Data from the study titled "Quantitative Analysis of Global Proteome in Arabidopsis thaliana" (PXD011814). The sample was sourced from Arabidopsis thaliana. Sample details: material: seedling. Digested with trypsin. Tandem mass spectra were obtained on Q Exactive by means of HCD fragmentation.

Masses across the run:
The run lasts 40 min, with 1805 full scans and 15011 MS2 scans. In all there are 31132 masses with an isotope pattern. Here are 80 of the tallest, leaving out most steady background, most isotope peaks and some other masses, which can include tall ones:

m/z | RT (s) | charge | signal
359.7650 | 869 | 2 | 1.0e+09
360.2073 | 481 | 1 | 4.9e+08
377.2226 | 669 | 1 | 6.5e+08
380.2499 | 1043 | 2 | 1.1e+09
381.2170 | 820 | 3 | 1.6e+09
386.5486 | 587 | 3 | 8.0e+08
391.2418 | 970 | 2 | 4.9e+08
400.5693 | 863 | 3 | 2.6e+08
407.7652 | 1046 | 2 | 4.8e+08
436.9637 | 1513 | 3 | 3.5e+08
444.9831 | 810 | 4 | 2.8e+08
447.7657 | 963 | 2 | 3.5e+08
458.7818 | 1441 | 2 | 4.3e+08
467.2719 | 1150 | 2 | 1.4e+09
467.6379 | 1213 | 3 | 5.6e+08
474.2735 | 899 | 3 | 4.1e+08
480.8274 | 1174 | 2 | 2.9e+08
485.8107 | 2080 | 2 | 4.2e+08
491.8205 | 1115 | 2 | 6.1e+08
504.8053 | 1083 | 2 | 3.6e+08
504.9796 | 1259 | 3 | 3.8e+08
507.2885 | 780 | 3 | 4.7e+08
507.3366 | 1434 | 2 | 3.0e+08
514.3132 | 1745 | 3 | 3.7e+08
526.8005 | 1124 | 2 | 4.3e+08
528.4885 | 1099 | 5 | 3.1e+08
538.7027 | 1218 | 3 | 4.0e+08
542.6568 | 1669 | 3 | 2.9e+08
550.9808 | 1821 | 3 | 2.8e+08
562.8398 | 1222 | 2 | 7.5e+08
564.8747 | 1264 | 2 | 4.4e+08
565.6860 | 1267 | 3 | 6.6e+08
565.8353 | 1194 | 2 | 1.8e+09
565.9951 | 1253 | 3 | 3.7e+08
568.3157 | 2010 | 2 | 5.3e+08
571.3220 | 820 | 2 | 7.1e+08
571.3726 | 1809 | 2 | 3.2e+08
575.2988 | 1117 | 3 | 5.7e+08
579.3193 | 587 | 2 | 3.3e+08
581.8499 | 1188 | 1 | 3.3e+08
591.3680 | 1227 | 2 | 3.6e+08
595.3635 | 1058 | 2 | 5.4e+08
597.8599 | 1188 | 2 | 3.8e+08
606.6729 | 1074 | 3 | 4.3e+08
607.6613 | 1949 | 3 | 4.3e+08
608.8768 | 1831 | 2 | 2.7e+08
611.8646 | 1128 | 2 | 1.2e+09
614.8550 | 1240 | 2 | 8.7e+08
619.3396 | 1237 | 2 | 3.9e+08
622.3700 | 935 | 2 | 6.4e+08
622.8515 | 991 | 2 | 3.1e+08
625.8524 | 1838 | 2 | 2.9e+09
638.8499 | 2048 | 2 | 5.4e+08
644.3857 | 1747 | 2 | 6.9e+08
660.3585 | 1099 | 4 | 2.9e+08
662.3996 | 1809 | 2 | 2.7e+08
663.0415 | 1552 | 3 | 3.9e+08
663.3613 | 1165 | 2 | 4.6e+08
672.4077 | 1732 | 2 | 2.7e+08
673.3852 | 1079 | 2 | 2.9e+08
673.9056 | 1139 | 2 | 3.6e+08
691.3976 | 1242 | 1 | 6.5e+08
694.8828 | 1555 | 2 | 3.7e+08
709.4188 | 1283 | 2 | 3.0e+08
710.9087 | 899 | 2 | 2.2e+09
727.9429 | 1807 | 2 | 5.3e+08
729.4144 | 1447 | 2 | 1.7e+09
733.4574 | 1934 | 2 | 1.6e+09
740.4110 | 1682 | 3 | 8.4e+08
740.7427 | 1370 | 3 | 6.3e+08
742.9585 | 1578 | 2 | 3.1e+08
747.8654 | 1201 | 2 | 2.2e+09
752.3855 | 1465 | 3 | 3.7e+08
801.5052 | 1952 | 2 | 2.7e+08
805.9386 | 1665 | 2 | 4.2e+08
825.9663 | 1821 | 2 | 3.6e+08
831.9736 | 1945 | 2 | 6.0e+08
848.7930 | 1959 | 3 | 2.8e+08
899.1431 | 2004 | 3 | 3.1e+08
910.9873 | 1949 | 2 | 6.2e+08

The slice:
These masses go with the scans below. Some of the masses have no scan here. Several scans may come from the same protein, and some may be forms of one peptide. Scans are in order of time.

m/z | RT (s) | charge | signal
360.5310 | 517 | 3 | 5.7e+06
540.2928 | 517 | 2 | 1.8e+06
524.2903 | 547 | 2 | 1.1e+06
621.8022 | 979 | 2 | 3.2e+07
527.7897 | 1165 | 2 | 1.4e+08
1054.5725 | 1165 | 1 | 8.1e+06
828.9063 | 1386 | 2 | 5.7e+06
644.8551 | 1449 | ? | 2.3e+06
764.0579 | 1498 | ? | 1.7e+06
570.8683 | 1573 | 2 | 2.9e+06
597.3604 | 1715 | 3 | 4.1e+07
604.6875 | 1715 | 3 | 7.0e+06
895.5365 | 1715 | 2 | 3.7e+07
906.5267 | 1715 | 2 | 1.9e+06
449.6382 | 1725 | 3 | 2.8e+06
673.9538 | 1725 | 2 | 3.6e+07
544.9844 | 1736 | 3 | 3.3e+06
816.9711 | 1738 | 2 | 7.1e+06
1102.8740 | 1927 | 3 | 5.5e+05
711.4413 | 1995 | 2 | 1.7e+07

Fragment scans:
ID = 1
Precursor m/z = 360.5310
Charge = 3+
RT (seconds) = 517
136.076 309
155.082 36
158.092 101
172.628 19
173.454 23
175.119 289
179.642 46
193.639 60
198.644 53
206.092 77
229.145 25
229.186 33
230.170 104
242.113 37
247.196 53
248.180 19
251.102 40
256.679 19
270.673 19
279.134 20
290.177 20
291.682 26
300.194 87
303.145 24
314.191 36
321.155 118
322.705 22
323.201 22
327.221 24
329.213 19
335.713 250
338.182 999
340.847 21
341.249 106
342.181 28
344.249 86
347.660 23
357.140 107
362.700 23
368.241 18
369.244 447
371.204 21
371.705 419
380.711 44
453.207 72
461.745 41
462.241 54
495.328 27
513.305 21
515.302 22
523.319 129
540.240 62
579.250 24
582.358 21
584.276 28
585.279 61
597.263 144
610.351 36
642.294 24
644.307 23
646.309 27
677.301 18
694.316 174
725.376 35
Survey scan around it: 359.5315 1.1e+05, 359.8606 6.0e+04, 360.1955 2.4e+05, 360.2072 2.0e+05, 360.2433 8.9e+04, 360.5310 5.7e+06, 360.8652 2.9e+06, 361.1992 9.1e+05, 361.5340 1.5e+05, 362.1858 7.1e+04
Match: (tmt)-RPGSDYR, 0.99
What each peak is:
- 136.076: imm(Y)
- 155.082: int. PG
- 158.092: y1-NH3
- 175.119: y1
- 193.639: b1++
- 230.170: tag ion
- 242.113: int. PGS
- 270.673: b3++
- 314.191: b4++
- 321.155: y2-NH3
- 338.182: y2
- 347.660: y6++
- 357.140: int. PGSD
- 362.700: b5-H2O++
- 371.705: b5++
- 453.207: y3
- 523.319: b3-NH3
- 540.240: y4
- 579.250: y5-H2O
- 597.263: y5
- 610.351: b4-NH3
- 694.316: y6
- 725.376: b5-NH3

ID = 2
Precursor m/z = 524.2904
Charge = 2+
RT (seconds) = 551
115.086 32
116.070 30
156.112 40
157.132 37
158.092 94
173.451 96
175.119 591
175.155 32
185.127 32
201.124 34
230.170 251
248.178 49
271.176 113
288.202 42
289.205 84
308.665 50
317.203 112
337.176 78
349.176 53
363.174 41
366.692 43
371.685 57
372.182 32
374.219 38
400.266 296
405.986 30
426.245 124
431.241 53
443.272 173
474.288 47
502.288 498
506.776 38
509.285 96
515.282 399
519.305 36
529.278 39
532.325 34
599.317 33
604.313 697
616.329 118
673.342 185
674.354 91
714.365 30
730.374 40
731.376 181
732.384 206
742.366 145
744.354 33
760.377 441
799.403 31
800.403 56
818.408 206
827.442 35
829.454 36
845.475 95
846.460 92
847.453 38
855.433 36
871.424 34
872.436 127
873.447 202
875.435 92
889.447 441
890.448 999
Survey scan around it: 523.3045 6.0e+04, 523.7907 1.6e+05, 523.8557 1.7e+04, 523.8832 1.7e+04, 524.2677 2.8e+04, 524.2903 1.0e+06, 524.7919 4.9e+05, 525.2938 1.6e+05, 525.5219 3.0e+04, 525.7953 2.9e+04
Match: (tmt)-SGGANGSIR, 0.99
What each peak is:
- 158.092: y1-NH3
- 175.119: y1
- 201.124: int. SI
- 230.170: tag ion
- 271.176: y2-NH3
- 288.202: y2
- 289.205: a1
- 317.203: b1
- 374.219: b2
- 431.241: b3
- 474.288: a4
- 502.288: b4
- 515.282: precursor-H2O++
- 529.278: y5-NH3
- 599.317: y6-H2O
- 616.329: b5
- 673.342: b6
- 674.354: y7
- 714.365: y8-NH3
- 731.376: y8
- 732.384: a7
- 742.366: b7-H2O
- 760.377: b7
- 873.447: b8

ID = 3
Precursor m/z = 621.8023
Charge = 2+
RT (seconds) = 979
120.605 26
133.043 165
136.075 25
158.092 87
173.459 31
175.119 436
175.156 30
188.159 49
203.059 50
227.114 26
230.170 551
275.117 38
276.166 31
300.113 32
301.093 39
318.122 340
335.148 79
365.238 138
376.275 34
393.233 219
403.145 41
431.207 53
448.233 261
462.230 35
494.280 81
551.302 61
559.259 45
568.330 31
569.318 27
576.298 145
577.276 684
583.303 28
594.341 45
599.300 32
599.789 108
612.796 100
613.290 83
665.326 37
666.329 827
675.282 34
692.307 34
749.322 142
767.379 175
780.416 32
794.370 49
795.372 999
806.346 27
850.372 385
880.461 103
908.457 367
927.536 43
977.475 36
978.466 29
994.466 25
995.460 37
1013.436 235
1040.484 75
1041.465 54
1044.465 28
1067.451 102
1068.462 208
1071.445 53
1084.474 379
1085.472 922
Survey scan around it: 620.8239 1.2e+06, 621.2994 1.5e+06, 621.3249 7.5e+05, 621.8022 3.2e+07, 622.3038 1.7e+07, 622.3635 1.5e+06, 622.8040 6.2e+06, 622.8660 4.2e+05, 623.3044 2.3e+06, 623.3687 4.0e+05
Match: (tmt)-YTGDEIC(cam)R, 0.99
What each peak is:
- 133.043: imm(C(cam))
- 136.075: imm(Y)
- 158.092: y1-NH3
- 175.119: y1
- 230.170: tag ion
- 318.122: y2-NH3
- 335.148: y2
- 365.238: a1
- 393.233: b1
- 403.145: int. TGDE
- 431.207: y3-NH3
- 448.233: y3
- 494.280: b2
- 551.302: b3
- 559.259: y4-H2O
- 577.276: y4
- 612.796: precursor-H2O++
- 613.290: precursor-NH3++
- 666.329: b4
- 675.282: y5-NH3
- 692.307: y5
- 749.322: y6
- 767.379: a5
- 795.372: b5
- 850.372: y7
- 880.461: a6
- 908.457: b6

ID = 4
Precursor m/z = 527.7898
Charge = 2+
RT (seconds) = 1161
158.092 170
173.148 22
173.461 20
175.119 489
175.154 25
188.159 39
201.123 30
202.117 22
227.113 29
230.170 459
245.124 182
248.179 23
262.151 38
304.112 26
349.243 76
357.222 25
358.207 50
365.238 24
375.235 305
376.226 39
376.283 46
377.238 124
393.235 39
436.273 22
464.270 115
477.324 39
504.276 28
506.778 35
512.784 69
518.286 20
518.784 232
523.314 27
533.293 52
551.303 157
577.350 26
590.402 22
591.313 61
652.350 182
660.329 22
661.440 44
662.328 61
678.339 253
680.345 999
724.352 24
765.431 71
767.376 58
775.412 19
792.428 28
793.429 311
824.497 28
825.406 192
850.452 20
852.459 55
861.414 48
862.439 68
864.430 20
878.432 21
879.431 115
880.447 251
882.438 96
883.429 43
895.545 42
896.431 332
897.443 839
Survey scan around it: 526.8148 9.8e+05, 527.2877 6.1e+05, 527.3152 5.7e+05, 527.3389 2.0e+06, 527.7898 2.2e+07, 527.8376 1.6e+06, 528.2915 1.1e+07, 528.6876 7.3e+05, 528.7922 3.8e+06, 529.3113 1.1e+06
Match: (tmt)-FSSELSR, 0.99
What each peak is:
- 158.092: y1-NH3
- 175.119: y1
- 201.123: int. LS
- 230.170: tag ion
- 245.124: y2-NH3
- 262.151: y2
- 304.112: int. SSE
- 349.243: a1
- 357.222: y3-H2O
- 358.207: y3-NH3
- 375.235: y3
- 377.238: b1
- 436.273: a2
- 464.270: b2
- 504.276: y4
- 518.784: precursor-H2O++
- 533.293: b3-H2O
- 551.303: b3
- 591.313: y5
- 652.350: a4
- 660.329: y6-H2O
- 662.328: b4-H2O
- 678.339: y6
- 680.345: b4
- 765.431: a5
- 775.412: b5-H2O
- 793.429: b5

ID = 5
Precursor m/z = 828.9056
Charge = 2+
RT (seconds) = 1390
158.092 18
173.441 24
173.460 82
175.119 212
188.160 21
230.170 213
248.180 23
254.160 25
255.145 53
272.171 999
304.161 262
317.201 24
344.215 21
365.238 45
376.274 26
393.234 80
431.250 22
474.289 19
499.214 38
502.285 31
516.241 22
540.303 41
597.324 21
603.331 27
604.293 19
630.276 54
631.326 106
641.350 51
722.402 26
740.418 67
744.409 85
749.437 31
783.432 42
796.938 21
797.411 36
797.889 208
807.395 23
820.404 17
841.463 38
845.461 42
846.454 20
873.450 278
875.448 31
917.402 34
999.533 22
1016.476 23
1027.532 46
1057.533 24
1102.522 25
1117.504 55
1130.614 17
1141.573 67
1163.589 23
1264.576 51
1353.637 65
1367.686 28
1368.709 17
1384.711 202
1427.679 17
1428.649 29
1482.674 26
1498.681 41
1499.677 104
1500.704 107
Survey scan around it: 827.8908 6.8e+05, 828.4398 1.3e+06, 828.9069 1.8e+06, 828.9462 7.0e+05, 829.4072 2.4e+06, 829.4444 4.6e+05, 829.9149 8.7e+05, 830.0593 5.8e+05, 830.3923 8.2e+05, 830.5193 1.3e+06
Match: (tmt)-YFTVTGENPDER, 0.99
What each peak is:
- 158.092: y1-NH3
- 175.119: y1
- 230.170: tag ion
- 304.161: y2
- 365.238: a1
- 393.234: b1
- 499.214: y4-NH3
- 516.241: y4
- 540.303: b2
- 630.276: y5
- 641.350: b3
- 722.402: b4-H2O
- 740.418: b4
- 820.404: precursor-NH3++
- 841.463: b5
- 917.402: y8
- 999.533: a7
- 1016.476: y9
- 1027.532: b7
- 1117.504: y10
- 1141.573: b8
- 1264.576: y11
- 1353.637: b10
- 1482.674: b11
Likely interfering peptide: (tmt)-SNAELEPSVLDPR, 2+, precursor 828.44. Ions: y2 272.171, b3 502.285, b4 631.326, b5 744.409, y7 783.432, b6 873.450, b8 1057.533, b11 1384.711

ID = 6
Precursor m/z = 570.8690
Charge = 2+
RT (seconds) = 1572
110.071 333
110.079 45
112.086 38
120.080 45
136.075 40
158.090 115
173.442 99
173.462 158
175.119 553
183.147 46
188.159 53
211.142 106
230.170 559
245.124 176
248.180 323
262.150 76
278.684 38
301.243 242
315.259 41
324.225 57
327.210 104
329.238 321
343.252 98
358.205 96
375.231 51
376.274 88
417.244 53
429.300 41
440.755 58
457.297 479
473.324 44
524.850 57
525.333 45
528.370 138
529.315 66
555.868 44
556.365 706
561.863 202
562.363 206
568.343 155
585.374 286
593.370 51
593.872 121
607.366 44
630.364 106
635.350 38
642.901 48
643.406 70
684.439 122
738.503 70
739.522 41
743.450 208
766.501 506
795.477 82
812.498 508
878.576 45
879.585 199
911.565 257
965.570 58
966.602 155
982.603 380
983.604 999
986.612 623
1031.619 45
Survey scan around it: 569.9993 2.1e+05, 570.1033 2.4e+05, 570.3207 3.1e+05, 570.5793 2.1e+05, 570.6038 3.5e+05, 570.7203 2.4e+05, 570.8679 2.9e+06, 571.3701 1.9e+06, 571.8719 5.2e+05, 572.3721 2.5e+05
Match: (tmt)-VQVPLLSR, 0.99
What each peak is:
- 112.086: imm(R-NH3)
- 158.090: y1-NH3
- 175.119: y1
- 183.147: int. PL-CO
- 211.142: int. PL
- 230.170: tag ion
- 245.124: y2-NH3
- 262.150: y2
- 301.243: a1
- 324.225: int. PLL
- 329.238: b1
- 358.205: y3-NH3
- 375.231: y3
- 429.300: a2
- 457.297: b2
- 528.370: a3
- 556.365: b3
- 561.863: precursor-H2O++
- 562.363: precursor-H2O++ 13C
- 568.343: y5-NH3
- 585.374: y5
- 684.439: y6
- 738.503: a5
- 766.501: b5
- 795.477: y7-NH3
- 812.498: y7
- 879.585: b6

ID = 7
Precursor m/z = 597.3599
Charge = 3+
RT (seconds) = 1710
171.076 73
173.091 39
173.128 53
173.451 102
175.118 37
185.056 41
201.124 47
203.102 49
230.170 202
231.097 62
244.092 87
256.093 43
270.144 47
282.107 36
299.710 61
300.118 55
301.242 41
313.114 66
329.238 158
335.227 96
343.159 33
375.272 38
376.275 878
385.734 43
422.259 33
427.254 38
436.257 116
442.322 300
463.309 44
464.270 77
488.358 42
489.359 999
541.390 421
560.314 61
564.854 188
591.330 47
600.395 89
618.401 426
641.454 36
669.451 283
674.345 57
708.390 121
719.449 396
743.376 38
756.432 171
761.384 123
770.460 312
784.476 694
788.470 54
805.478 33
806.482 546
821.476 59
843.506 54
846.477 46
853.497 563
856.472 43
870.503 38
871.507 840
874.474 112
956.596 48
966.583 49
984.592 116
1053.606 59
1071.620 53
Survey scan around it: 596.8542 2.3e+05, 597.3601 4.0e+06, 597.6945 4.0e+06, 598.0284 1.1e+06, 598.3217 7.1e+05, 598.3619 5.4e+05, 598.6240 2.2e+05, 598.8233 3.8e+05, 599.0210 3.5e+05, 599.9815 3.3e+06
Match: (tmt)-VIVGADSLSTELK(tmt), 0.99
What each peak is:
- 173.128: int. SL-CO
- 201.124: int. SL
- 203.102: int. TE-CO
- 230.170: tag ion
- 231.097: int. TE
- 244.092: int. GAD
- 301.242: a1
- 329.238: b1
- 343.159: int. VGAD
- 376.275: y1
- 442.322: b2
- 489.359: y2
- 541.390: b3
- 600.395: y3-H2O
- 618.401: y3
- 641.454: a5
- 669.451: b5
- 719.449: y4
- 784.476: b6
- 788.470: y5-H2O
- 806.482: y5
- 843.506: a7
- 853.497: b7-H2O
- 871.507: b7
- 956.596: a8
- 966.583: b8-H2O
- 984.592: b8
- 1053.606: b9-H2O
- 1071.620: b9

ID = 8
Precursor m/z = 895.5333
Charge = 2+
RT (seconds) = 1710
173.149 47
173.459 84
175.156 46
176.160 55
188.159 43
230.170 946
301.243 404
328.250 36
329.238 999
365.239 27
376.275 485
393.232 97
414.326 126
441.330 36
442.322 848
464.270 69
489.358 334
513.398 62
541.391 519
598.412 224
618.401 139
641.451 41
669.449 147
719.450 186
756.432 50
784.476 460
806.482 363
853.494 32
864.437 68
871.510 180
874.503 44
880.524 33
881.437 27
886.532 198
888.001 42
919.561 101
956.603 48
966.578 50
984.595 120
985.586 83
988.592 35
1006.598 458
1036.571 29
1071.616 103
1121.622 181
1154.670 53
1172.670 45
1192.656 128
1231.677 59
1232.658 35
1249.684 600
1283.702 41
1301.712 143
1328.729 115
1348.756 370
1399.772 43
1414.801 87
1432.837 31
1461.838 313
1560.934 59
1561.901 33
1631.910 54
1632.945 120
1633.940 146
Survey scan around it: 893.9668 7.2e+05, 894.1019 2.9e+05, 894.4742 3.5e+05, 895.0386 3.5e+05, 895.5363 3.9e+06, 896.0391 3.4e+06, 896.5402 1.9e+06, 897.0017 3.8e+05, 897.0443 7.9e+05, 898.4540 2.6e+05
The same neutral mass as scan 7, at another charge and at about the same time. Recurring here: that scan's b7, b8, b9, y1, y2, y3, y4 and y5.
Match: (tmt)-VIVGADSLSTELK(tmt), 0.99
What each peak is:
- 230.170: tag ion
- 301.243: a1
- 329.238: b1
- 376.275: y1
- 414.326: a2
- 442.322: b2
- 489.358: y2
- 513.398: a3
- 541.391: b3
- 598.412: b4
- 618.401: y3
- 641.451: a5
- 669.449: b5
- 719.450: y4
- 784.476: b6
- 806.482: y5
- 853.494: b7-H2O
- 871.510: b7
- 886.532: precursor-H2O++
- 919.561: y6
- 956.603: a8
- 966.578: b8-H2O
- 984.595: b8
- 988.592: y7-H2O
- 1006.598: y7
- 1071.616: b9
- 1121.622: y8
- 1154.670: b10-H2O
- 1172.670: b10
- 1192.656: y9
- 1231.677: y10-H2O
- 1232.658: y10-NH3
- 1249.684: y10
- 1283.702: b11-H2O
- 1301.712: b11
- 1348.756: y11
- 1414.801: b12
- 1461.838: y12

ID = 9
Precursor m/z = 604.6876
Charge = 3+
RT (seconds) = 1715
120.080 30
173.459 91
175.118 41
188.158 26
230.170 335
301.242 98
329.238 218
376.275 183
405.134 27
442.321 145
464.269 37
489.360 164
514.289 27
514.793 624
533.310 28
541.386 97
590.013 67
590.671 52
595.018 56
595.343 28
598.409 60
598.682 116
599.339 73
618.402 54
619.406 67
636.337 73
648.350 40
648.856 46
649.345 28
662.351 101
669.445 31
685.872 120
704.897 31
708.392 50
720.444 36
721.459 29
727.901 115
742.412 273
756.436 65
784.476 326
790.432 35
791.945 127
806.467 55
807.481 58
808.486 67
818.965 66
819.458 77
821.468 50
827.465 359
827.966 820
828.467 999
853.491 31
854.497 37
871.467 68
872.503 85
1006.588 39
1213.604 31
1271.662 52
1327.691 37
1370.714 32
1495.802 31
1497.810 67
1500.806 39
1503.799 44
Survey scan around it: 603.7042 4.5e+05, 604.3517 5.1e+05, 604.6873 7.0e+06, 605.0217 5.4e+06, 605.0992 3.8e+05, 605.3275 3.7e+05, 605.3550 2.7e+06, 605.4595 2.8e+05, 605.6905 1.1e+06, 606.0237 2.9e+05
Match: unassigned

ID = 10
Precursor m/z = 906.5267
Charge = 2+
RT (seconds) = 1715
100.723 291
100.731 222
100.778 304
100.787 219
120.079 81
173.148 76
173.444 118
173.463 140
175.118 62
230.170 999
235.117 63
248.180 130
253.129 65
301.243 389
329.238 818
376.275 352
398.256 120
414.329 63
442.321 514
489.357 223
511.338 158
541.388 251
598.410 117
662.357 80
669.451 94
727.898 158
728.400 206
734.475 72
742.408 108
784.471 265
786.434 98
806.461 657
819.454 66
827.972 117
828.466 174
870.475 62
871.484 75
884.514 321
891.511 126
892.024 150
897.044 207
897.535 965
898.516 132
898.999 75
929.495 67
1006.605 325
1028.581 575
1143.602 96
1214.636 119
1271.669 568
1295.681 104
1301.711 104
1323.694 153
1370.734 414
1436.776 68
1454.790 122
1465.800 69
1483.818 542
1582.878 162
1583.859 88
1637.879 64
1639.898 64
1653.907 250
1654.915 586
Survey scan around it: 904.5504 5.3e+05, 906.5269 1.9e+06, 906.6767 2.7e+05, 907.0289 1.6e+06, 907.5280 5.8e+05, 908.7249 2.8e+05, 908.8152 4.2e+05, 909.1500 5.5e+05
Compared with scan 7, the neutral mass is about 21.98 Da heavier. Recurring here: scan 7's b1, b2, b3, b5, b6, y1 and y2. Shifted by that mass: scan 7's y5 to 828.466.
Match: (tmt)-VIVGADSLSTELK(tmt), carrying a sodium ion in place of a proton (+21.982 Da) at an undetermined site, 0.90
What each peak is:
- 230.170: tag ion
- 301.243: a1
- 329.238: b1
- 376.275: y1
- 414.329: a2
- 442.321: b2
- 489.357: y2
- 541.388: b3
- 598.410: b4
- 669.451: b5
- 742.408: y12++
- 784.471: b6
- 828.466: y5
- 897.535: precursor-H2O++
- 1028.581: y7
- 1143.602: y8
- 1214.636: y9
- 1271.669: y10
- 1323.694: b11
- 1370.734: y11
- 1436.776: b12
- 1465.800: y12-H2O
- 1483.818: y12

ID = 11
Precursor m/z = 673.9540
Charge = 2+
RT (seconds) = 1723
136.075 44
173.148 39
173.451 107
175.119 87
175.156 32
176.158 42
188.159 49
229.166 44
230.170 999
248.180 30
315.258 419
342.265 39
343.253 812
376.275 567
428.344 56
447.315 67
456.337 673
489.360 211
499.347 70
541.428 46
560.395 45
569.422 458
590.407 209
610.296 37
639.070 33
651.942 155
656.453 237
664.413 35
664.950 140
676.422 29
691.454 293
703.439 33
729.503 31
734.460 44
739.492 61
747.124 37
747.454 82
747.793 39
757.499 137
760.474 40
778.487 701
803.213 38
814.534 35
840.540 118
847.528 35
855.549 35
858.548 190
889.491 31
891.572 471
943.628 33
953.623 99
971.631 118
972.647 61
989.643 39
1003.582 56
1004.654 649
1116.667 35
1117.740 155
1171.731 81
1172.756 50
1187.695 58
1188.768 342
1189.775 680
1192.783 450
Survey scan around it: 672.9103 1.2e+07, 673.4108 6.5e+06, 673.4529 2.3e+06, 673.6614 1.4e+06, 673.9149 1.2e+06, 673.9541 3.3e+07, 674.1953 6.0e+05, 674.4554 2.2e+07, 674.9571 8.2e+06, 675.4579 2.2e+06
Match: (tmt)-ILLSTTIK(tmt), 0.99
What each peak is:
- 230.170: tag ion
- 315.258: a1
- 343.253: b1
- 376.275: y1
- 428.344: a2
- 456.337: b2
- 489.360: y2
- 541.428: a3
- 569.422: b3
- 590.407: y3
- 656.453: b4
- 664.950: precursor-H2O++
- 691.454: y4
- 729.503: a5
- 739.492: b5-H2O
- 757.499: b5
- 760.474: y5-H2O
- 778.487: y5
- 840.540: b6-H2O
- 858.548: b6
- 891.572: y6
- 953.623: b7-H2O
- 971.631: b7
- 1004.654: y7

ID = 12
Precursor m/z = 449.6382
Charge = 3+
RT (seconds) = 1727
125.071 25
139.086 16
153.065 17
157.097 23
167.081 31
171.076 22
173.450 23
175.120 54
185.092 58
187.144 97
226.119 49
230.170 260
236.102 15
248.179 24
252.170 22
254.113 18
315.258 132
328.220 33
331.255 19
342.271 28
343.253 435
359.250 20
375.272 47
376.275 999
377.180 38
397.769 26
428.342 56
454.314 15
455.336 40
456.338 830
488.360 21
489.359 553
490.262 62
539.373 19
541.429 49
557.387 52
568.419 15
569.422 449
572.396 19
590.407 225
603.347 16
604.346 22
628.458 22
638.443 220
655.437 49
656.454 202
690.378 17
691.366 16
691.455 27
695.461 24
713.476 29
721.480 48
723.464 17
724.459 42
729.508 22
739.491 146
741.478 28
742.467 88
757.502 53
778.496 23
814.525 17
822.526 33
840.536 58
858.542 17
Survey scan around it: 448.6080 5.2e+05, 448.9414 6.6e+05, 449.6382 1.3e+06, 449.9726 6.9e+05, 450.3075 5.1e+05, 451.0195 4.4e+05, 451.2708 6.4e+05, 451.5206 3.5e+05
The same neutral mass as scan 11, in a different charge state and at about the same time. Recurring here: scan 11's b3, b4, b5, b6, y1, y2, y3 and y4.
Match: (tmt)-ILLSTTIK(tmt), 0.99
What each peak is:
- 230.170: tag ion
- 315.258: a1
- 343.253: b1
- 359.250: y1-NH3
- 376.275: y1
- 428.342: a2
- 456.338: b2
- 489.359: y2
- 541.429: a3
- 569.422: b3
- 572.396: y3-H2O
- 590.407: y3
- 628.458: a4
- 638.443: b4-H2O
- 656.454: b4
- 691.455: y4
- 729.508: a5
- 739.491: b5-H2O
- 757.502: b5
- 840.536: b6-H2O
- 858.542: b6
Likely interfering peptide: (tmt)-LITPSILSDR, 3+, precursor 448.61. Ions: y1 175.120, y3 377.180, y4 490.262, b3 557.387, y5 603.347, y6 690.378

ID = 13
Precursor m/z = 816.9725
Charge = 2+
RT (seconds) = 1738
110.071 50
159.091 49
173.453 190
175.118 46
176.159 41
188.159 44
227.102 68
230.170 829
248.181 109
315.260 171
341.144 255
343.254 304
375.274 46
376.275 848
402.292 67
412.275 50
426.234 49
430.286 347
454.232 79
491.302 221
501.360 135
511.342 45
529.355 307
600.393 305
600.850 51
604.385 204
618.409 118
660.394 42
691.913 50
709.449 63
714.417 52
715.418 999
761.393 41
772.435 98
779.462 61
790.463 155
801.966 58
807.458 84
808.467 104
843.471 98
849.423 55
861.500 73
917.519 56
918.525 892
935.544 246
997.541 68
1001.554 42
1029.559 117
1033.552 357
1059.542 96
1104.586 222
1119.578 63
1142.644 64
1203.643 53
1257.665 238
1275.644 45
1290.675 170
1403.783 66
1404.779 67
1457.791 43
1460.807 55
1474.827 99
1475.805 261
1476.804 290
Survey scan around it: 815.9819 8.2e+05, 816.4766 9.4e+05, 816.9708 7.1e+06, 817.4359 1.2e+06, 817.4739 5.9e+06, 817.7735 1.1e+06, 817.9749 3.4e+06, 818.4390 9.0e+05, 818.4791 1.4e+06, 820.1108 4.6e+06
Match: (tmt)-LSVAN(deam)GAWIDK(tmt), 0.99
What each peak is:
- 159.091: imm(W)
- 230.170: tag ion
- 315.260: a1
- 343.254: b1
- 376.275: y1
- 402.292: a2
- 412.275: b2-H2O
- 430.286: b2
- 491.302: y2
- 501.360: a3
- 511.342: b3-H2O
- 529.355: b3
- 600.393: b4
- 604.385: y3
- 715.418: b5
- 772.435: b6
- 790.463: y4
- 808.467: precursor-NH3++
- 843.471: b7
- 861.500: y5
- 918.525: y6
- 1001.554: a8
- 1029.559: b8
- 1033.552: y7
- 1104.586: y8
- 1142.644: b9
- 1203.643: y9
- 1257.665: b10
- 1290.675: y10

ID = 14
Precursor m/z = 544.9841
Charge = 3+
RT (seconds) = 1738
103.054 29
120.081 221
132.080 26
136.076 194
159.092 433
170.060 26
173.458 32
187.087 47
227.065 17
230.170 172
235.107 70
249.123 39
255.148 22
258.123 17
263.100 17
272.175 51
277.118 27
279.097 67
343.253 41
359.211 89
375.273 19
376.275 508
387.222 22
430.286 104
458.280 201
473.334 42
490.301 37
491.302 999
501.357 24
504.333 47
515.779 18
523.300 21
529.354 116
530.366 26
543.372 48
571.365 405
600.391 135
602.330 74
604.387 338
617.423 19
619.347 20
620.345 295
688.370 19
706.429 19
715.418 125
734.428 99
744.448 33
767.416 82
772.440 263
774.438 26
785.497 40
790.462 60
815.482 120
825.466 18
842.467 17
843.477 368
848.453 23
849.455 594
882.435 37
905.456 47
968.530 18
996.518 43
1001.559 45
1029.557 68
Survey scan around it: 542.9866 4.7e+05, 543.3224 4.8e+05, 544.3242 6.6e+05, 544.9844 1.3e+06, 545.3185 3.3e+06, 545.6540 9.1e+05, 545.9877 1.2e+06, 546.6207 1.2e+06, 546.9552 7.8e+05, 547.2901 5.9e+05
The same neutral mass as scan 13, in a different charge state and at about the same time. Recurring here: scan 13's b5, b6, b7, b8, y1, y2, y3 and y4.
Match: (tmt)-LSVAN(deam)GAWIDK(tmt), 0.99
What each peak is:
- 159.092: imm(W)
- 230.170: tag ion
- 258.123: int. AW
- 343.253: b1
- 376.275: y1
- 387.222: y4-NH3++
- 430.286: b2
- 491.302: y2
- 501.357: a3
- 529.354: b3
- 600.391: b4
- 602.330: y9++
- 604.387: y3
- 715.418: b5
- 744.448: a6
- 772.440: b6
- 790.462: y4
- 815.482: a7
- 825.466: b7-H2O
- 843.477: b7
- 1001.559: a8
- 1029.557: b8

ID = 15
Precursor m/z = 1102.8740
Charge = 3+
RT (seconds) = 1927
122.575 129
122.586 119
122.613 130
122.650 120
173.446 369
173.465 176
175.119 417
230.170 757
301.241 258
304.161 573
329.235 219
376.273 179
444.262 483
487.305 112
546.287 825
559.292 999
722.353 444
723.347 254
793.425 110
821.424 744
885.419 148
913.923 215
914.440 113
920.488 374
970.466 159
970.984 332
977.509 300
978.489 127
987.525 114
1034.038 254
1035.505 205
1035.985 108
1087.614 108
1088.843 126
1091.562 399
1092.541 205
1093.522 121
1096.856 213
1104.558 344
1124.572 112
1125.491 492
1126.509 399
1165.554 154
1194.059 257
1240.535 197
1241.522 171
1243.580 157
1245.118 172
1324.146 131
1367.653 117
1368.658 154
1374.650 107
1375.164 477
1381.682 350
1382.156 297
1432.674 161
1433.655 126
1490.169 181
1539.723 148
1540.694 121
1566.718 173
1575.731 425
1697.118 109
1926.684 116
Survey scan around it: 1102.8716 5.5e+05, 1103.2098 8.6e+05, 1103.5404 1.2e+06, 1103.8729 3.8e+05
Match: (tmt)-VDDYVVGFNELGGK(tmt)DDFSTEDLEER, 0.99
What each peak is:
- 175.119: y1
- 230.170: tag ion
- 301.241: a1
- 304.161: y2
- 329.235: b1
- 444.262: b2
- 546.287: y4
- 559.292: b3
- 722.353: b4
- 793.425: a5
- 821.424: b5
- 885.419: y13++
- 913.923: y14++
- 920.488: b6
- 970.466: y15++
- 977.509: b7
- 1034.038: b15++
- 1091.562: b16++
- 1096.856: precursor-H2O+++
- 1124.572: b8
- 1125.491: y9
- 1165.554: y18++
- 1194.059: y19++
- 1240.535: y10
- 1243.580: y20++
- 1367.653: b10
- 1368.658: b10 13C
- 1374.650: y22++
- 1566.718: b24++

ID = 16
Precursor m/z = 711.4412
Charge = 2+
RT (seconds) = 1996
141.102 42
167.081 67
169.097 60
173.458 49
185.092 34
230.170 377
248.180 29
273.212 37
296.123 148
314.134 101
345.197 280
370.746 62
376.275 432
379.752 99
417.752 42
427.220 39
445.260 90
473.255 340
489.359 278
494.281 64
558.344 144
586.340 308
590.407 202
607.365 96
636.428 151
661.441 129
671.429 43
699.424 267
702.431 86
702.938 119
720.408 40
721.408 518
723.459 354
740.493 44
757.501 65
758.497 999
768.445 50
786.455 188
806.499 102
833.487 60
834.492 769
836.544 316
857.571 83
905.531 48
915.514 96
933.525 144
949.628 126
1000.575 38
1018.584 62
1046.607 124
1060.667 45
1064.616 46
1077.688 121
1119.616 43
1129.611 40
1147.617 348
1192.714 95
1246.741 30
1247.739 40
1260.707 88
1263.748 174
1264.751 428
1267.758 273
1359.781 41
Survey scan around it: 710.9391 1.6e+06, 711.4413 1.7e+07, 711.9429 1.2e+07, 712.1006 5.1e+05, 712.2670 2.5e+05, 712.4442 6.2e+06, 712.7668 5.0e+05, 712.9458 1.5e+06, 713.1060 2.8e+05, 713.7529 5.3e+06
Match: (tmt)-DQILSFLK(tmt), 0.99
What each peak is:
- 230.170: tag ion
- 345.197: b1
- 376.275: y1
- 445.260: a2
- 473.255: b2
- 489.359: y2
- 558.344: a3
- 586.340: b3
- 636.428: y3
- 671.429: a4
- 699.424: b4
- 702.431: precursor-H2O++
- 702.938: precursor-H2O++ 13C
- 723.459: y4
- 768.445: b5-H2O
- 786.455: b5
- 836.544: y5
- 905.531: a6
- 915.514: b6-H2O
- 933.525: b6
- 949.628: y6
- 1046.607: b7
- 1060.667: y7-NH3
- 1077.688: y7

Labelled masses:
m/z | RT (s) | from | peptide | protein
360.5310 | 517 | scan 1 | (tmt)-RPGSDYR | DPP6 N-terminal domain-like protein (A0A5S9VGT3)
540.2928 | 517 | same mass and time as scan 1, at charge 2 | (tmt)-RPGSDYR | DPP6 N-terminal domain-like protein (A0A5S9VGT3)
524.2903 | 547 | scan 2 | (tmt)-SGGANGSIR | TL29
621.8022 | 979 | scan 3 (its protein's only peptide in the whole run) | (tmt)-YTGDEIC(cam)R | hypothetical protein (A0A5S9TFP6) (rests on one peptide)
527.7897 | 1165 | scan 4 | (tmt)-FSSELSR | TL29
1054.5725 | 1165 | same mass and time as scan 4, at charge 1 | (tmt)-FSSELSR | TL29
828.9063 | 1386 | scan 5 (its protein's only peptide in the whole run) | (tmt)-YFTVTGENPDER | SYP121 (rests on one peptide)
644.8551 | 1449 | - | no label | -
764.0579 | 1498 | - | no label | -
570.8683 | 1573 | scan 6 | (tmt)-VQVPLLSR | DPP6 N-terminal domain-like protein (A0A5S9VGT3)
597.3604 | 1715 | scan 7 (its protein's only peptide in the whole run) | (tmt)-VIVGADSLSTELK(tmt) | glucose-6-phosphate 1-epimerase (Q9FJY6) (rests on one peptide)
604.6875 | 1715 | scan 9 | no label | -
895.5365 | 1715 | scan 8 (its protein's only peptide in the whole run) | (tmt)-VIVGADSLSTELK(tmt) | glucose-6-phosphate 1-epimerase (Q9FJY6) (rests on one peptide)
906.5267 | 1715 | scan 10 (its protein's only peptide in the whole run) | (tmt)-VIVGADSLSTELK(tmt) with a sodium ion in place of a proton (+21.982 Da) (unlocalised) | glucose-6-phosphate 1-epimerase (Q9FJY6) (rests on one peptide)
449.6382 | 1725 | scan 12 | (tmt)-ILLSTTIK(tmt) | TL29
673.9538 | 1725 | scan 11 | (tmt)-ILLSTTIK(tmt) | TL29
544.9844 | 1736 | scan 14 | (tmt)-LSVAN(deam)GAWIDK(tmt) | At1g47710
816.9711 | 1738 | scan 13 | (tmt)-LSVAN(deam)GAWIDK(tmt) | At1g47710
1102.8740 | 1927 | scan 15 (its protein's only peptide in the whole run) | (tmt)-VDDYVVGFNELGGK(tmt)DDFSTEDLEER | At2g18990 (rests on one peptide)
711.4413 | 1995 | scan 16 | (tmt)-DQILSFLK(tmt) | At1g47710

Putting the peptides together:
- Scans 1 and 6: 2 peptides of DPP6 N-terminal domain-like protein (C24_LOCUS2217, A0A5S9VGT3). These scans cover residues 142-149 and 334-340 of its 706 residues.
- Scans 2, 4, 11 and 12: 3 peptides of Thylakoid lumenal 29 kDa protein, chloroplastic (TL29, P82281). These scans cover residues 100-107 and 133-148 of its 349 residues.
- Scans 13, 14 and 16: 2 peptides of Serpin-ZX (At1g47710, Q9S7T8). These scans cover residues 55-62 and 92-102 of its 391 residues.